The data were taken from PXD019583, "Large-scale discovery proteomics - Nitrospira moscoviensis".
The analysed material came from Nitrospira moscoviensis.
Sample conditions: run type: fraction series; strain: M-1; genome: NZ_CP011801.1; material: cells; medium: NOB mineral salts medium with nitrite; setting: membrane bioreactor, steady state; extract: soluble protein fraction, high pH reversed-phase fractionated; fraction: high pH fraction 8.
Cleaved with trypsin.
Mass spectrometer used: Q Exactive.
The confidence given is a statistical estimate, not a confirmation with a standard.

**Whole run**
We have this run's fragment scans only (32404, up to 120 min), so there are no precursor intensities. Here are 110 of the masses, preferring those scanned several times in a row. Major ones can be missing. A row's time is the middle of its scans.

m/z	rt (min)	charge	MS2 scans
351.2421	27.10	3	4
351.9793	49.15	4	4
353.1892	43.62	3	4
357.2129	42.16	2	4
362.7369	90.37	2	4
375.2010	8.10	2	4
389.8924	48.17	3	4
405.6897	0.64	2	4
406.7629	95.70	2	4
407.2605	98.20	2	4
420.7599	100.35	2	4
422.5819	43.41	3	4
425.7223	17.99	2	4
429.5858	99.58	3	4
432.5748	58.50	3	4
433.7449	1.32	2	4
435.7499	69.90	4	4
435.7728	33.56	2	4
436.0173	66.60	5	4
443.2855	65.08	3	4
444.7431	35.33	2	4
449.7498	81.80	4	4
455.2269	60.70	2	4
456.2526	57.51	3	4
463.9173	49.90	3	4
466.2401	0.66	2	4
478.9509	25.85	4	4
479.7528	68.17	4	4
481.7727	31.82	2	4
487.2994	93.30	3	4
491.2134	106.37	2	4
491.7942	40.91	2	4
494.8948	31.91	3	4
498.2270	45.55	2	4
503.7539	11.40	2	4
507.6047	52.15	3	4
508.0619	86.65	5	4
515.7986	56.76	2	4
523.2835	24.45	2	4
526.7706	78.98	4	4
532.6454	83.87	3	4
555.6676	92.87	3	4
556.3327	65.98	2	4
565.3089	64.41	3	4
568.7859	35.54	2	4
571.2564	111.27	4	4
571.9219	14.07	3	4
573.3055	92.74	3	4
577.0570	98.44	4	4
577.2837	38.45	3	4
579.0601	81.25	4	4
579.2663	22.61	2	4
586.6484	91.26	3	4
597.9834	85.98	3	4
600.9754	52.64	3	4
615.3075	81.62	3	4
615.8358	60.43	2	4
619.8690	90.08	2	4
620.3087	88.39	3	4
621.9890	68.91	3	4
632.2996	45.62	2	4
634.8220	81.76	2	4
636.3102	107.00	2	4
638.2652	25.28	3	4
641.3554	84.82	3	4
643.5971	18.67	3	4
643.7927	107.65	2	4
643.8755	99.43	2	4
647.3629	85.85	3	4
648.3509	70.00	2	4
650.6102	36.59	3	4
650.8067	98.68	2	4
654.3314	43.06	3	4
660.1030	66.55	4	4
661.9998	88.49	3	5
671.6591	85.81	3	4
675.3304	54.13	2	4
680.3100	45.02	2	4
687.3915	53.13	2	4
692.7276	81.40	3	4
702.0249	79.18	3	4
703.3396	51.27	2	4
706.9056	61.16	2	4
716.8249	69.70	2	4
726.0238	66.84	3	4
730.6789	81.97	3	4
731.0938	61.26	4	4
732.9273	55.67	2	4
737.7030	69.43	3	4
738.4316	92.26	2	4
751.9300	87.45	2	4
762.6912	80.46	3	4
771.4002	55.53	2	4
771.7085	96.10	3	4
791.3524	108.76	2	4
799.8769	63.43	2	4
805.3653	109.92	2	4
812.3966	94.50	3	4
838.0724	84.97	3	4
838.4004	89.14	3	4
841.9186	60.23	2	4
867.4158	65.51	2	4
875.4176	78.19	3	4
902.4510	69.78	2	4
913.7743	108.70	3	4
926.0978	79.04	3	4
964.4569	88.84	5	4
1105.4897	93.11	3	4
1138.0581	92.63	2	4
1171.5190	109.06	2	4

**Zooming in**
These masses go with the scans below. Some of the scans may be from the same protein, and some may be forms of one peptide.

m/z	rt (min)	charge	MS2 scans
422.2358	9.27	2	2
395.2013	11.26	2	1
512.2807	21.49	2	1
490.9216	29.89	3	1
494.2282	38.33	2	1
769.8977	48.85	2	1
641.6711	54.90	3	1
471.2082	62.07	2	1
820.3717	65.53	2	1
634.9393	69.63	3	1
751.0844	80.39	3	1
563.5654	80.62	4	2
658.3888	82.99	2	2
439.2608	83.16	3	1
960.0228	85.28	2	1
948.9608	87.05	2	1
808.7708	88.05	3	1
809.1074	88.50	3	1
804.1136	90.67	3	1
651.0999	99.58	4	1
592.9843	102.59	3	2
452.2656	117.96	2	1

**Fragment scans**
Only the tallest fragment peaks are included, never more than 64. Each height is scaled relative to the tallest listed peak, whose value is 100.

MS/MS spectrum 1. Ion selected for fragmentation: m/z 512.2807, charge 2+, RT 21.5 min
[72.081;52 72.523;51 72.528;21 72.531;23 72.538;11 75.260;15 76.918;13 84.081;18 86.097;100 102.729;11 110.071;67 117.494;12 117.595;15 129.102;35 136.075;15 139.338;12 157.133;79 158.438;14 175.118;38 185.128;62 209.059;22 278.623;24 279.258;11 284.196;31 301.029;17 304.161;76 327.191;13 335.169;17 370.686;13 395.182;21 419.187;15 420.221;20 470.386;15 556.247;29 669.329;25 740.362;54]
Annotated peaks: {"immonium L/I": 86.097, "a2": 157.133, "y2": 304.161, "immonium H": 110.071, "b2": 185.128, "y6": 740.362, "immonium V": 72.081, "y1": 175.118, "b3": 284.196, "y4": 556.247, "y5": 669.329, "y4^2": 278.623, "y7^2": 420.221, "y5^2": 335.169, "y3": 419.187, "y6^2": 370.686}
Proposed peptides: {"ALVALHDER": "confident, 99%"}
From: Bifunctional protein GlmU (glmU, A0A0K2GFU2)

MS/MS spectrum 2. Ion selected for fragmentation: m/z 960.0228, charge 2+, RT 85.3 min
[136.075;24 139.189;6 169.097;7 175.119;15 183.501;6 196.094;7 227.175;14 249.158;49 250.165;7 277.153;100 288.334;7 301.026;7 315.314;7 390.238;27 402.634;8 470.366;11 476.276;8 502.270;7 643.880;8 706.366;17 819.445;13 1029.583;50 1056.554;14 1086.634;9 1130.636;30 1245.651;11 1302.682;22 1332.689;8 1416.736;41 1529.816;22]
Annotated peaks: {"b2": 277.153, "y9": 1029.583, "a2": 249.158, "y13": 1416.736, "y10": 1130.636, "b3": 390.238, "immonium Y": 136.075, "y12": 1302.682, "y14": 1529.816, "y6": 706.366, "y1": 175.119, "int LI": 227.175, "y7": 819.445, "y11": 1245.651, "y4": 476.276}
Proposed peptides: {"YLILNGDTPLLTETTVR": "confident, 99%"}
From: Bifunctional protein GlmU (glmU, A0A0K2GFU2)

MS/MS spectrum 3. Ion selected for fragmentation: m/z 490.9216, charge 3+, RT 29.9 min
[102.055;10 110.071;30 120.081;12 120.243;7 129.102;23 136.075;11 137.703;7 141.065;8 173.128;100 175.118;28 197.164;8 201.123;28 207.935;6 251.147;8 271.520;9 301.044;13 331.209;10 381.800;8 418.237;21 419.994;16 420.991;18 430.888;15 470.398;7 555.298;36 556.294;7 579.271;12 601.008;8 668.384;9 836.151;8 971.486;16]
Annotated peaks: {"a2": 173.128, "y5": 555.298, "immonium H": 110.071, "y1": 175.118, "b2": 201.123, "y4": 418.237, "y9": 971.486, "y11^2": 579.271, "y3": 331.209, "immonium E": 102.055, "y6": 668.384, "int IH": 251.147}
Proposed peptides: {"TVIGEDSTIHSGVR": "confident, 99%"}
From: Bifunctional protein GlmU (glmU, A0A0K2GFU2)

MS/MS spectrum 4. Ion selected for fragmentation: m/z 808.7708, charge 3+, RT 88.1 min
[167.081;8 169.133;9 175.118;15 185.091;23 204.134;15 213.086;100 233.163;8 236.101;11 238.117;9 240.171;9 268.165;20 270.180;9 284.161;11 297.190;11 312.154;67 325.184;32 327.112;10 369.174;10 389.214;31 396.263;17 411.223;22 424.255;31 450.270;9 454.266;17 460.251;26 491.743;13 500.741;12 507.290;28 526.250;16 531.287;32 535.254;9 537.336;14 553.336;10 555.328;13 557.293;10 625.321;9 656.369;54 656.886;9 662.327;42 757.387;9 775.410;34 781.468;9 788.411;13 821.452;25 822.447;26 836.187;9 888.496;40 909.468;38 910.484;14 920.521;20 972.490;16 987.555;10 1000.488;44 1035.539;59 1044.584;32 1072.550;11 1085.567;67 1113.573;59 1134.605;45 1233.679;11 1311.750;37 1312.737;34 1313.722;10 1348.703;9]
Annotated peaks: {"b10": 1113.573, "b6": 656.369, "b9": 1000.488, "y7": 662.327, "y9": 888.496, "y14": 1311.750, "y8": 775.410, "y6": 531.287, "int PGLG": 325.184, "y11": 1044.584, "int PGLGV": 424.255, "y4": 389.214, "b8-H2O": 822.447, "y5": 460.251, "b2-H2O": 185.091, "int IPG": 268.165, "a9": 972.490, "y2": 204.134, "int PGLGVI": 537.336, "b9-H2O^2": 491.743, "b5": 555.328, "b9^2": 500.741, "y10": 987.555, "b10^2": 557.293, "int LGV": 270.180, "b12-H2O^2": 625.321}
Proposed peptides: {"TTRPVTPSC[+57.0215]IPGLGVIIMAAGQGK": "confident, 99%"}
From: Bifunctional protein GlmU (glmU, A0A0K2GFU2)

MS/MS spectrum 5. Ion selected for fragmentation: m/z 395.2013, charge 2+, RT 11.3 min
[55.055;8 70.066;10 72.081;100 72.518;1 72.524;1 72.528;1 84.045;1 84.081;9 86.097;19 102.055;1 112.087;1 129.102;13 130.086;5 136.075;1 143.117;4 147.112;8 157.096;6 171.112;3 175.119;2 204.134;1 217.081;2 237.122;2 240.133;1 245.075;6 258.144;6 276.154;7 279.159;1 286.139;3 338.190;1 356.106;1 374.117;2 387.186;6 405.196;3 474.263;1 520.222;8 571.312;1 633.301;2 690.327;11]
Annotated peaks: {"immonium V": 72.081, "immonium L/I": 86.097, "a2": 129.102, "y6": 690.327, "immonium K-NH3": 84.081, "y1": 147.112, "y4": 520.222, "y2": 276.154, "y2-H2O": 258.144, "int DE": 245.075, "y3-H2O": 387.186, "b2": 157.096, "y1-NH3": 130.086, "int GI-CO": 143.117, "y3": 405.196, "int GID": 286.139, "int GI": 171.112, "y5": 633.301, "int DEE": 374.117, "int DE-CO": 217.081, "immonium E": 102.055, "immonium E-H2O": 84.045, "int DEE-H2O": 356.106}
Proposed peptides: {"VGIDEEK": "confident, 99%"}
From: Transcription termination/antitermination protein NusA (nusA, A0A0K2GIS2)

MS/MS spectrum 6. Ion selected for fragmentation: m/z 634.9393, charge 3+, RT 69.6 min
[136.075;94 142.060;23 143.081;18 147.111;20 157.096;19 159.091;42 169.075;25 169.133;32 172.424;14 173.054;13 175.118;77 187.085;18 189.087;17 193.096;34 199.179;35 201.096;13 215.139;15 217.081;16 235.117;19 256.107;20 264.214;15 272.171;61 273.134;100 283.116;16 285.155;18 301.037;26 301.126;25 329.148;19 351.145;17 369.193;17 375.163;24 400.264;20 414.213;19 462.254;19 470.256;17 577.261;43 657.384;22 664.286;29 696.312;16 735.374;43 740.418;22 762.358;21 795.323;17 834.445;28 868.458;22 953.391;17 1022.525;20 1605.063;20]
Annotated peaks: none made
Proposed peptides: not identified

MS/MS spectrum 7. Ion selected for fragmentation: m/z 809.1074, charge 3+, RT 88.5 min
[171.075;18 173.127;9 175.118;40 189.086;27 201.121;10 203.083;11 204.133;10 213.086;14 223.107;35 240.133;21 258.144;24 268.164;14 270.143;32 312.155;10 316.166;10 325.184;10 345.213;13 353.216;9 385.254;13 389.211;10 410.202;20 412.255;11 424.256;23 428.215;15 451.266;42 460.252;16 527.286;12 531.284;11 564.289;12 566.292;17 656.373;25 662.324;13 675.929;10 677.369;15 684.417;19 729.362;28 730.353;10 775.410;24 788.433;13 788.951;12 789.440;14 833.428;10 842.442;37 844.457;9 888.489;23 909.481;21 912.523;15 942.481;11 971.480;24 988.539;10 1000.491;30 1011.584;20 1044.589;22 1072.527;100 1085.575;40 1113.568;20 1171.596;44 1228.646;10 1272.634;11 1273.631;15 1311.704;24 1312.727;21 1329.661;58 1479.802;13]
Annotated peaks: {"a10": 1085.575, "b9": 1000.491, "b6": 656.373, "y8": 775.410, "y9": 888.489, "y11": 1044.589, "b10": 1113.568, "y5": 460.252, "y7": 662.324, "y6": 531.284, "y2": 204.133, "y4": 389.211}
Proposed peptides: {"TTRPVTPSC[+57.0215]IPGLGVIIMAAGQGK isolated at M+1": "fairly confident, 90%"}
From: Bifunctional protein GlmU (glmU, A0A0K2GFU2)

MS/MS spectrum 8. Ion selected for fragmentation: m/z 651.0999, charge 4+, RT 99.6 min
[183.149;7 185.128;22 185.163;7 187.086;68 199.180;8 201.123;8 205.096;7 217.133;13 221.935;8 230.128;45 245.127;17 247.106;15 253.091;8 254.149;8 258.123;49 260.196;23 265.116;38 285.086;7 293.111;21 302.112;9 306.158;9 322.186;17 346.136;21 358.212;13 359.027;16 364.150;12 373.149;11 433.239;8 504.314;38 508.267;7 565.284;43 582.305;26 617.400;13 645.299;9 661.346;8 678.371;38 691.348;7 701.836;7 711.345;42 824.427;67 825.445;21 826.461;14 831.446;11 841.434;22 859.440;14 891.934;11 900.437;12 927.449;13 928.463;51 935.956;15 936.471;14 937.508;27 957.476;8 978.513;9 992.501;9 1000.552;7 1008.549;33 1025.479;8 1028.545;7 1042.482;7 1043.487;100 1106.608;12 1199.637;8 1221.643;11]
Annotated peaks: {"b15-NH3^2": 824.427, "y4": 504.314, "y2": 260.196, "b2": 185.128, "y5": 617.400, "y10": 1106.608, "y11": 1221.643, "b18^2": 992.501, "y21-H2O^2": 1199.637, "a9": 1000.552, "b9": 1028.545}
Proposed peptides: {"LAQDRPSLFITHN[+0.9840]GLGFDLPFIK isolated at M+1": "leaning, 65%"}
From: Predicted 3'-5' exonuclease PolB-like domain-containing protein (NITMOv2_2313, A0A0K2GCQ3), if the peptide is right

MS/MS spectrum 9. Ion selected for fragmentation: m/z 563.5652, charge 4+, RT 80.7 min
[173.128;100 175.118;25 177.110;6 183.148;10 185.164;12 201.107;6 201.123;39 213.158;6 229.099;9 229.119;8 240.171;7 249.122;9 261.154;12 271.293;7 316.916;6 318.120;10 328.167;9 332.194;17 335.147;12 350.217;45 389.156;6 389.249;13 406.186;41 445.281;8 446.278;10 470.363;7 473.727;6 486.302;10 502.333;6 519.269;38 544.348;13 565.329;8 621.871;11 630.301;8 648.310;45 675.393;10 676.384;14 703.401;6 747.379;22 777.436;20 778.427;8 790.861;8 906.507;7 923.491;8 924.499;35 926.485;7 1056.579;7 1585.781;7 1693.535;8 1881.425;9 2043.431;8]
Annotated peaks: {"b3": 350.217, "y5": 648.310, "y3": 406.186, "y4": 519.269, "y1": 175.118, "y6": 747.379, "y2": 335.147, "a2": 185.164, "b12^2": 621.871, "y2-NH3": 318.120, "int PMV": 328.167, "b11^2": 565.329, "y5-H2O": 630.301, "b2": 213.158, "b13^2": 703.401, "y3-NH3": 389.156}
Proposed peptides: {"VLHPVAGKPMVLYVVELAC[+57.0215]R": "confident, 99%"}
From: Bifunctional protein GlmU (glmU, A0A0K2GFU2)

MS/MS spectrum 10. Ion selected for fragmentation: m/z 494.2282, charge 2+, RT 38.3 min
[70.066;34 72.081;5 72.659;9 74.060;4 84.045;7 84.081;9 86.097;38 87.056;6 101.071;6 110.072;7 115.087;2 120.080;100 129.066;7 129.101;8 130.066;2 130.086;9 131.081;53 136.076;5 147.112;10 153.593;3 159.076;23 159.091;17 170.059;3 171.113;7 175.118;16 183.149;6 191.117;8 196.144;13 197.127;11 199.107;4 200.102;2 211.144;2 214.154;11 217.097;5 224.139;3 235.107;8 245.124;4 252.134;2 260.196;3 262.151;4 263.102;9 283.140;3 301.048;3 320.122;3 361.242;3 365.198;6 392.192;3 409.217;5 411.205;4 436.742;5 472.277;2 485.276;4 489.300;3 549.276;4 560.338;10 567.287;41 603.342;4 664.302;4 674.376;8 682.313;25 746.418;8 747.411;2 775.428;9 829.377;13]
Annotated peaks: {"immonium F": 120.080, "a2": 131.081, "y5": 567.287, "y6": 682.313, "b2": 159.076, "y1": 175.118, "y7": 829.377, "int FD": 263.102, "int FS": 235.107, "int FS-H2O": 217.097, "y3": 409.217, "y5-H2O": 549.276, "y6-H2O": 664.302, "y2": 262.151, "immonium T": 74.060, "y2-NH3": 245.124, "y3-NH3": 392.192, "int FDG": 320.122}
Proposed peptides: {"SAFDGTFSR": "confident, 99%"}
From: Predicted 3'-5' exonuclease PolB-like domain-containing protein (NITMOv2_2313, A0A0K2GCQ3)

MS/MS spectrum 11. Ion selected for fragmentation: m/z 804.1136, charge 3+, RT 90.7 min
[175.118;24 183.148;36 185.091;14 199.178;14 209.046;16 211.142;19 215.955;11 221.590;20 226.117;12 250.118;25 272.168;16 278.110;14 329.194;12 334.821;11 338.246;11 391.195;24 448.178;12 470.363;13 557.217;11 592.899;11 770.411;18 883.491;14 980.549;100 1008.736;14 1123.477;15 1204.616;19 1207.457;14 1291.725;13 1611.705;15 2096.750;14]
Annotated peaks: {"y8": 980.549, "int LP-CO": 183.148, "a2": 250.118, "b3": 391.195, "y1": 175.118, "b11": 1204.616, "int LP": 211.142, "y6": 770.411, "y2": 272.168, "y7": 883.491, "b2": 278.110}
Proposed peptides: {"NYLVDLGKTEAILPIQEQIPR": "fairly confident, 90%"}
From: Transcription termination/antitermination protein NusA (nusA, A0A0K2GIS2)

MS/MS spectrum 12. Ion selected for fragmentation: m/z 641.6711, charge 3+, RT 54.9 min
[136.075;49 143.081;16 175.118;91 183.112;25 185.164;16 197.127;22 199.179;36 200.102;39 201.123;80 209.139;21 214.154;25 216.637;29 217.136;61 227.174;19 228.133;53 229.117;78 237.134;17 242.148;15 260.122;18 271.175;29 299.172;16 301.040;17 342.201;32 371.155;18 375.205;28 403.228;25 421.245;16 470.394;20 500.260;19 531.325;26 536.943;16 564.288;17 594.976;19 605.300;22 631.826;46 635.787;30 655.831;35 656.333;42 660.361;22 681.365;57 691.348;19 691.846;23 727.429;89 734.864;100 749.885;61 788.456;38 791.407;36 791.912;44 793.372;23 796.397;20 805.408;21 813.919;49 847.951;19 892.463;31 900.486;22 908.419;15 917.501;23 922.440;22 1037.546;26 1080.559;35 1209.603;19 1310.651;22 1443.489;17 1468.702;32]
Annotated peaks: {"y12^2": 734.864, "y1": 175.118, "a2": 201.123, "b2": 229.117, "immonium Y": 136.075, "y13^2+i": 791.912, "y10^2+i": 656.333, "y6": 788.456, "y13^2": 791.407, "y8": 1080.559, "y10^2": 655.831, "b3": 342.201, "y4": 531.325, "y3": 403.228, "y11^2+i": 691.846, "y7": 917.501, "y10": 1310.651, "y9^2": 605.300, "y5": 660.361, "y9": 1209.603, "y14^2": 847.951, "y11^2": 691.348, "int SAT": 260.122}
Proposed peptides: {"IDIISATEYEKEKVER": "confident, 99%"}
From: Transcription termination/antitermination protein NusA (nusA, A0A0K2GIS2)

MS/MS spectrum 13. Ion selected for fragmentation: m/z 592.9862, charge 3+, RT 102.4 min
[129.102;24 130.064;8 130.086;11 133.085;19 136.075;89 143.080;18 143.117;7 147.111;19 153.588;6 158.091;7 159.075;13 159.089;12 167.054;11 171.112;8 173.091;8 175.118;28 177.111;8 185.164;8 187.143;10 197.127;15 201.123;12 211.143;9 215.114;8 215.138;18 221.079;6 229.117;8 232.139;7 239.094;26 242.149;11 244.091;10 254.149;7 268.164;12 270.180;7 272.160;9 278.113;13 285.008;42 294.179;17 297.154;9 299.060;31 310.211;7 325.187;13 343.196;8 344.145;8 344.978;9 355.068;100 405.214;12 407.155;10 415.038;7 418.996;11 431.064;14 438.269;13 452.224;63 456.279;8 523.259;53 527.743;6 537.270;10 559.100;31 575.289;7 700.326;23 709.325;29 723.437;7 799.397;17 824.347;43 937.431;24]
Annotated peaks: {"immonium Y": 136.075, "y4": 452.224, "y5": 523.259, "y8": 824.347, "y7": 709.325, "y1": 175.118, "y9": 937.431, "b2": 143.080, "b5-H2O": 438.269, "int GYG": 278.113, "b4-H2O": 325.187, "b3": 242.149, "int AVT": 272.160, "int LDD": 344.145, "y2-NH3": 215.114, "b5": 456.279, "b4": 343.196, "y2": 232.139, "y1-NH3": 158.091, "b8-H2O": 723.437, "int AVT-H2O": 254.149}
Proposed peptides: {"AAVTLLTAVLDDAAGYGR": "confident, 99%"}
From: Bifunctional protein GlmU (glmU, A0A0K2GFU2)

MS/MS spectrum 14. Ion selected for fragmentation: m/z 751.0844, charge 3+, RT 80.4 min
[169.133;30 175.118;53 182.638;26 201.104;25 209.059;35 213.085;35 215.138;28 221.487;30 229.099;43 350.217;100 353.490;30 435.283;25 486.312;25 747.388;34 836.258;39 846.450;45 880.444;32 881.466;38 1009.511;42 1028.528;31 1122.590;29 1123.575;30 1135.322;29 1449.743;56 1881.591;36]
The same neutral mass as scan 9, in a different charge state and at about the same time. Recurring here: that scan's b3, y1 and y6.
Annotated peaks: {"b3": 350.217, "y12": 1449.743, "y1": 175.118, "y7": 846.450, "int PM": 229.099, "y8": 1009.511, "y6": 747.388, "y9": 1122.590, "b4-H2O^2": 215.138, "int PM-CO": 201.104}
Proposed peptides: {"VLHPVAGKPMVLYVVELAC[+57.0215]R": "fairly confident, 90%"}
From: Bifunctional protein GlmU (glmU, A0A0K2GFU2)

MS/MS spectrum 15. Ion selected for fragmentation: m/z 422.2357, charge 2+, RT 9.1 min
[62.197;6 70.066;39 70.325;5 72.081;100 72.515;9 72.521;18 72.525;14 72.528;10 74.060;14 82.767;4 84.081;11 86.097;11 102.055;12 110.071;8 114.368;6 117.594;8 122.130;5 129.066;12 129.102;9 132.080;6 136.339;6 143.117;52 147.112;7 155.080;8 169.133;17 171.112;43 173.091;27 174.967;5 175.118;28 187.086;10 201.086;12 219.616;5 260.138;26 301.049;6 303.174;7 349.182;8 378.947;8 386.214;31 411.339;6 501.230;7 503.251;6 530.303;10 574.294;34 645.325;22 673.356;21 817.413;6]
Annotated peaks: {"immonium V": 72.081, "a2": 143.117, "b2": 171.112, "y5": 574.294, "y1": 175.118, "y6": 673.356, "immonium E": 102.055, "y4": 503.251}
Proposed peptides: {"VAVAEQAR": "confident, 98%"}
From: Bifunctional protein GlmU (glmU, A0A0K2GFU2)

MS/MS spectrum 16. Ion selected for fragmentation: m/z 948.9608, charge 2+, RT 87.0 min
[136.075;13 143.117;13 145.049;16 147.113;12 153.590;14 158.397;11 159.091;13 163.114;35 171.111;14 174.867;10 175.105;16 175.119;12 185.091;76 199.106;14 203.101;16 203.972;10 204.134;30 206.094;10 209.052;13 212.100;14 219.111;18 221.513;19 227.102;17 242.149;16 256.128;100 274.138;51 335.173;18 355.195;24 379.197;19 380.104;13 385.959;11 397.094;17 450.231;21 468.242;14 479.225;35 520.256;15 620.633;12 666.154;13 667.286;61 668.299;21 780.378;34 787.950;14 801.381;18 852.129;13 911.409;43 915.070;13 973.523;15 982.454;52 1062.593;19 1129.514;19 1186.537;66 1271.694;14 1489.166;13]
Annotated peaks: none made
Proposed peptides: unknown

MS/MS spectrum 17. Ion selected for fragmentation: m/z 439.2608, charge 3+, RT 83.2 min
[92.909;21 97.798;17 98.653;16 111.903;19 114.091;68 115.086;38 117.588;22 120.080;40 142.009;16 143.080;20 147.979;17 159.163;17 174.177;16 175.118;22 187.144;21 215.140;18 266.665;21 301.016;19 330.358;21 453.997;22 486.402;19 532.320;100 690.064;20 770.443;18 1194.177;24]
Annotated peaks: {"y4": 532.320, "immonium F": 120.080, "a2": 115.086, "y1": 175.118, "y4^2": 266.665, "b2": 143.080}
Proposed peptides: {"AAAGSVLTLPIFR": "fairly confident, 90%"}
From: Putative 23S rRNA methyltransferase RlmB (NITMOv2_3165, A0A0K2GFD9)

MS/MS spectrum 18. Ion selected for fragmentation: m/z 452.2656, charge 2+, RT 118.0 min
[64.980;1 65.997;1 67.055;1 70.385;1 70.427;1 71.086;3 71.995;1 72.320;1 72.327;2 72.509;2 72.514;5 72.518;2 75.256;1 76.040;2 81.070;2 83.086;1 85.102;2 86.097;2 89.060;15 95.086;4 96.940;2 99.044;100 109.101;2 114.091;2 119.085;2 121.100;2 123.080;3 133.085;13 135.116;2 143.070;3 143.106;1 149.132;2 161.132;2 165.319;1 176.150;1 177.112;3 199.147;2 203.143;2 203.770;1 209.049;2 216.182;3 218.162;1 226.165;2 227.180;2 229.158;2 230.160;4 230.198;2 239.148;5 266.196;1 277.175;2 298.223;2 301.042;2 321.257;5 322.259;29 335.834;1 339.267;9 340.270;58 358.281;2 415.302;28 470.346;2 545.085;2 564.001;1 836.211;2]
Annotated peaks: none made
Proposed peptides: none found

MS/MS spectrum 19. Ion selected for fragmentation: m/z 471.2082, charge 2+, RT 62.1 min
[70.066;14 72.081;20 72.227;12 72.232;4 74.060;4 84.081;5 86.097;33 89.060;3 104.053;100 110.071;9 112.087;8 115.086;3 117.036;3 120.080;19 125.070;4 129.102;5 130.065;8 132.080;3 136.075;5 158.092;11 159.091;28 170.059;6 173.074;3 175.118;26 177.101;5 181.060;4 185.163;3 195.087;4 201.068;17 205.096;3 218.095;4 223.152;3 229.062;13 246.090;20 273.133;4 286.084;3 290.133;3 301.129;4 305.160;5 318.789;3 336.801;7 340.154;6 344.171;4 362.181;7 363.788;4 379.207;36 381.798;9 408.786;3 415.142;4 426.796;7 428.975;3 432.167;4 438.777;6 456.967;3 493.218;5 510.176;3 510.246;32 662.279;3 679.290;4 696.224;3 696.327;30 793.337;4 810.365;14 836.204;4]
Annotated peaks: {"immonium M": 104.053, "y3": 379.207, "y4": 510.246, "y5": 696.327, "immonium W": 159.091, "y1": 175.118, "b2": 246.090, "immonium F": 120.080, "y6": 810.365, "b2-NH3": 229.062, "y1-NH3": 158.092, "immonium R-NH3": 112.087, "y3-NH3": 362.181, "y5-NH3^2": 340.154, "y4-NH3": 493.218, "int GF-CO": 177.101, "y2-NH3": 305.160, "y6-NH3": 793.337, "b3": 432.167, "a2": 218.095, "b3-NH3": 415.142, "int NW": 301.129, "int NW-CO": 273.133, "int GF": 205.096}
Proposed peptides: {"MNWMGFR": "confident, 99%"}
From: Sulfatase-modifying factor enzyme-like domain-containing protein (NITMOv2_4541, A0A0K2GJ04)

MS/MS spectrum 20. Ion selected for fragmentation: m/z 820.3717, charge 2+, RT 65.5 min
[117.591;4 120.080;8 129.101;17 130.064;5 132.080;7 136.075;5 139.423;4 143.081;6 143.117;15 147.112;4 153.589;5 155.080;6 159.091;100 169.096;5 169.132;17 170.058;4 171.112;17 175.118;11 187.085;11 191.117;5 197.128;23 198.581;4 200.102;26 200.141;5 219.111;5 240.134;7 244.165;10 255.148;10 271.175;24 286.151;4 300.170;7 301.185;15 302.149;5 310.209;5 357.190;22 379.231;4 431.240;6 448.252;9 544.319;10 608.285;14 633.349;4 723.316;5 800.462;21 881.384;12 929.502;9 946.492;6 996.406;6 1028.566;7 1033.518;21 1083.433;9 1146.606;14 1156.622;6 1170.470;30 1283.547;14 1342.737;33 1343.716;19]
Annotated peaks: {"immonium W": 159.091, "y11": 1170.470, "b3": 357.190, "y1-H2O": 129.101, "b2": 171.112, "y3": 301.185, "a2": 143.117, "y5": 608.285, "y12": 1283.547, "y8": 881.384, "y2": 244.165, "y10": 1083.433, "y4": 448.252, "immonium F": 120.080, "int WL": 300.170, "y9": 996.406, "int GP": 155.080, "int FGP": 302.149, "y6": 723.316, "y1": 147.112, "int VW": 286.151}
Proposed peptides: {"AVWLSSDSADC[+57.0215]FGPK": "confident, 99%"}
From: Putative 23S rRNA methyltransferase RlmB (NITMOv2_3165, A0A0K2GFD9)
Likely also present: AAGVPVLSSTVDIANAR, charge 2, m/z 820.95; its peaks: b2 143.081, y1 175.118, b3 200.102, y5 544.319, y9 946.492, y10 1033.518, y11 1146.606

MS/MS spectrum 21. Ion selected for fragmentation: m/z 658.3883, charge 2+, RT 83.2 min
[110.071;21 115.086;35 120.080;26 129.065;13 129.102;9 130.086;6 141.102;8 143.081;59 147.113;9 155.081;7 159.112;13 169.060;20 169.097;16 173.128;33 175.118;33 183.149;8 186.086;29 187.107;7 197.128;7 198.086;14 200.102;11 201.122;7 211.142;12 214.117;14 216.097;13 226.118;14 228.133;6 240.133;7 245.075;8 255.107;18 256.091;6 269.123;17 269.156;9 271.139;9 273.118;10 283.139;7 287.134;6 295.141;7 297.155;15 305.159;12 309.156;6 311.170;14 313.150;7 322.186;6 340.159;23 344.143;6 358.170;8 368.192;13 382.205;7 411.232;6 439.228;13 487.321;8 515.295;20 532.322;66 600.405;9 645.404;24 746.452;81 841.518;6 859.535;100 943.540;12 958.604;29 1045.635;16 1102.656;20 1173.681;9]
The same neutral mass as scan 17, at another charge and at about the same time. Shared peaks include scan 17's b2, y1 and y4.
Annotated peaks: {"y7": 859.535, "y6": 746.452, "y4": 532.322, "b2": 143.081, "a2": 115.086, "y1": 175.118, "y8": 958.604, "immonium F": 120.080, "y5": 645.404, "b5-H2O": 340.159, "y4-NH3": 515.295, "y10": 1102.656, "y9": 1045.635, "int SV-H2O": 169.097, "b3": 214.117, "int AGS-H2O": 198.086, "int SV-CO": 159.112, "b6-H2O": 439.228, "int AGS": 216.097, "int AG": 129.065, "int LP": 211.142, "y2-NH3": 305.159, "int AAG": 200.102, "b4": 271.139, "int LP-CO": 183.149, "b5": 358.170, "int SV": 187.107, "int AAGS": 287.134, "y7-H2O": 841.518, "y2": 322.186}
Proposed peptides: {"AAAGSVLTLPIFR": "confident, 99%"}
From: Putative 23S rRNA methyltransferase RlmB (NITMOv2_3165, A0A0K2GFD9)
Likely also present: GQSVDEVLNLLK, charge 2, m/z 657.87; its peaks: y1 147.113, b2 186.086, b3 273.118, y4 487.321, y5 600.405, y8 943.540

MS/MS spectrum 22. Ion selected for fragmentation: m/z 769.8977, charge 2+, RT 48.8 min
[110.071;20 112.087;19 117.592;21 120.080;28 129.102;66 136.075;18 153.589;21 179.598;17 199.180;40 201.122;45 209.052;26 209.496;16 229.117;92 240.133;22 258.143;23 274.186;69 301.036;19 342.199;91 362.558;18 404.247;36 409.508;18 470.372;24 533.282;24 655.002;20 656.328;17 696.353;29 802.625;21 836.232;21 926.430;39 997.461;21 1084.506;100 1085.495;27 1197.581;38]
Against scan 12, this peptide measures about 384.21 Da lighter. Recurring here: scan 12's b2 and b3. Moved by the same mass: scan 12's y6 to 404.247 (y3 here), y7 to 533.282 (y4 here), y8 to 696.353 (y5 here), y10 to 926.430 (y7 here).
Annotated peaks: {"y9": 1084.506, "b2": 229.117, "b3": 342.199, "y1-H2O": 129.102, "a2": 201.122, "y7": 926.430, "y10": 1197.581, "y3": 404.247, "y5": 696.353, "y4": 533.282, "y2-H2O": 258.143, "y8": 997.461, "immonium Y": 136.075}
Proposed peptides: {"IDIISATEYEKEK": "confident, 99%"}
From: Transcription termination/antitermination protein NusA (nusA, A0A0K2GIS2)

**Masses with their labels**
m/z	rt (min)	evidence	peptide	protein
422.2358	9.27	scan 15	VAVAEQAR	glmU
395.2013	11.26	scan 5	VGIDEEK	nusA
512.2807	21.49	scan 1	ALVALHDER	glmU
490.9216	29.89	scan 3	TVIGEDSTIHSGVR	glmU
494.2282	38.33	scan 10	SAFDGTFSR	Predicted 3'-5' exonuclease PolB-like domain-containing protein (A0A0K2GCQ3)
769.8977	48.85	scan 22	IDIISATEYEKEK	nusA
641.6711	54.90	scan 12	IDIISATEYEKEKVER	nusA
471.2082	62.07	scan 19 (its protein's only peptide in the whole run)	MNWMGFR	Sulfatase-modifying factor enzyme-like domain-containing protein (A0A0K2GJ04) (rests on one peptide)
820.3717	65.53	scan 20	AVWLSSDSADC[+57.0215]FGPK	Putative 23S rRNA methyltransferase RlmB (A0A0K2GFD9)
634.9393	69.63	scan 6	not assigned	-
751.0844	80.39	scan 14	VLHPVAGKPMVLYVVELAC[+57.0215]R	glmU
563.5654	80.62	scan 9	VLHPVAGKPMVLYVVELAC[+57.0215]R	glmU
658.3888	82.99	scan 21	AAAGSVLTLPIFR	Putative 23S rRNA methyltransferase RlmB (A0A0K2GFD9)
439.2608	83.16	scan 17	AAAGSVLTLPIFR	Putative 23S rRNA methyltransferase RlmB (A0A0K2GFD9)
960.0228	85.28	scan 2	YLILNGDTPLLTETTVR	glmU
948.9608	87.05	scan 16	not assigned	-
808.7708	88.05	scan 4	TTRPVTPSC[+57.0215]IPGLGVIIMAAGQGK	glmU
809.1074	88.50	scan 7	TTRPVTPSC[+57.0215]IPGLGVIIMAAGQGK isolated at M+1	glmU
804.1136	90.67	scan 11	NYLVDLGKTEAILPIQEQIPR	nusA
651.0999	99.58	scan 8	LAQDRPSLFITHN[+0.9840]GLGFDLPFIK isolated at M+1 (uncertain)	Predicted 3'-5' exonuclease PolB-like domain-containing protein (A0A0K2GCQ3), if the peptide is right
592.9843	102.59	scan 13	AAVTLLTAVLDDAAGYGR	glmU
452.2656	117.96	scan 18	not assigned	-

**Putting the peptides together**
- Scans 1, 2, 3, 4, 7, 9, 13, 14 and 15: 7 peptides of Bifunctional protein GlmU (glmU, A0A0K2GFU2). These scans cover residues 2-25, 34-53, 81-88, 114-139, 141-158 and 311-324 of its 521 residues.
- Scans 5, 11, 12 and 22: 4 peptides of Transcription termination/antitermination protein NusA (nusA, A0A0K2GIS2). These scans cover residues 149-169, 295-301 and 335-350 of its 389 residues.
- Scans 17, 20 and 21: 2 peptides of Putative 23S rRNA methyltransferase RlmB (NITMOv2_3165, A0A0K2GFD9). These scans cover residues 147-161 and 165-177 of its 267 residues.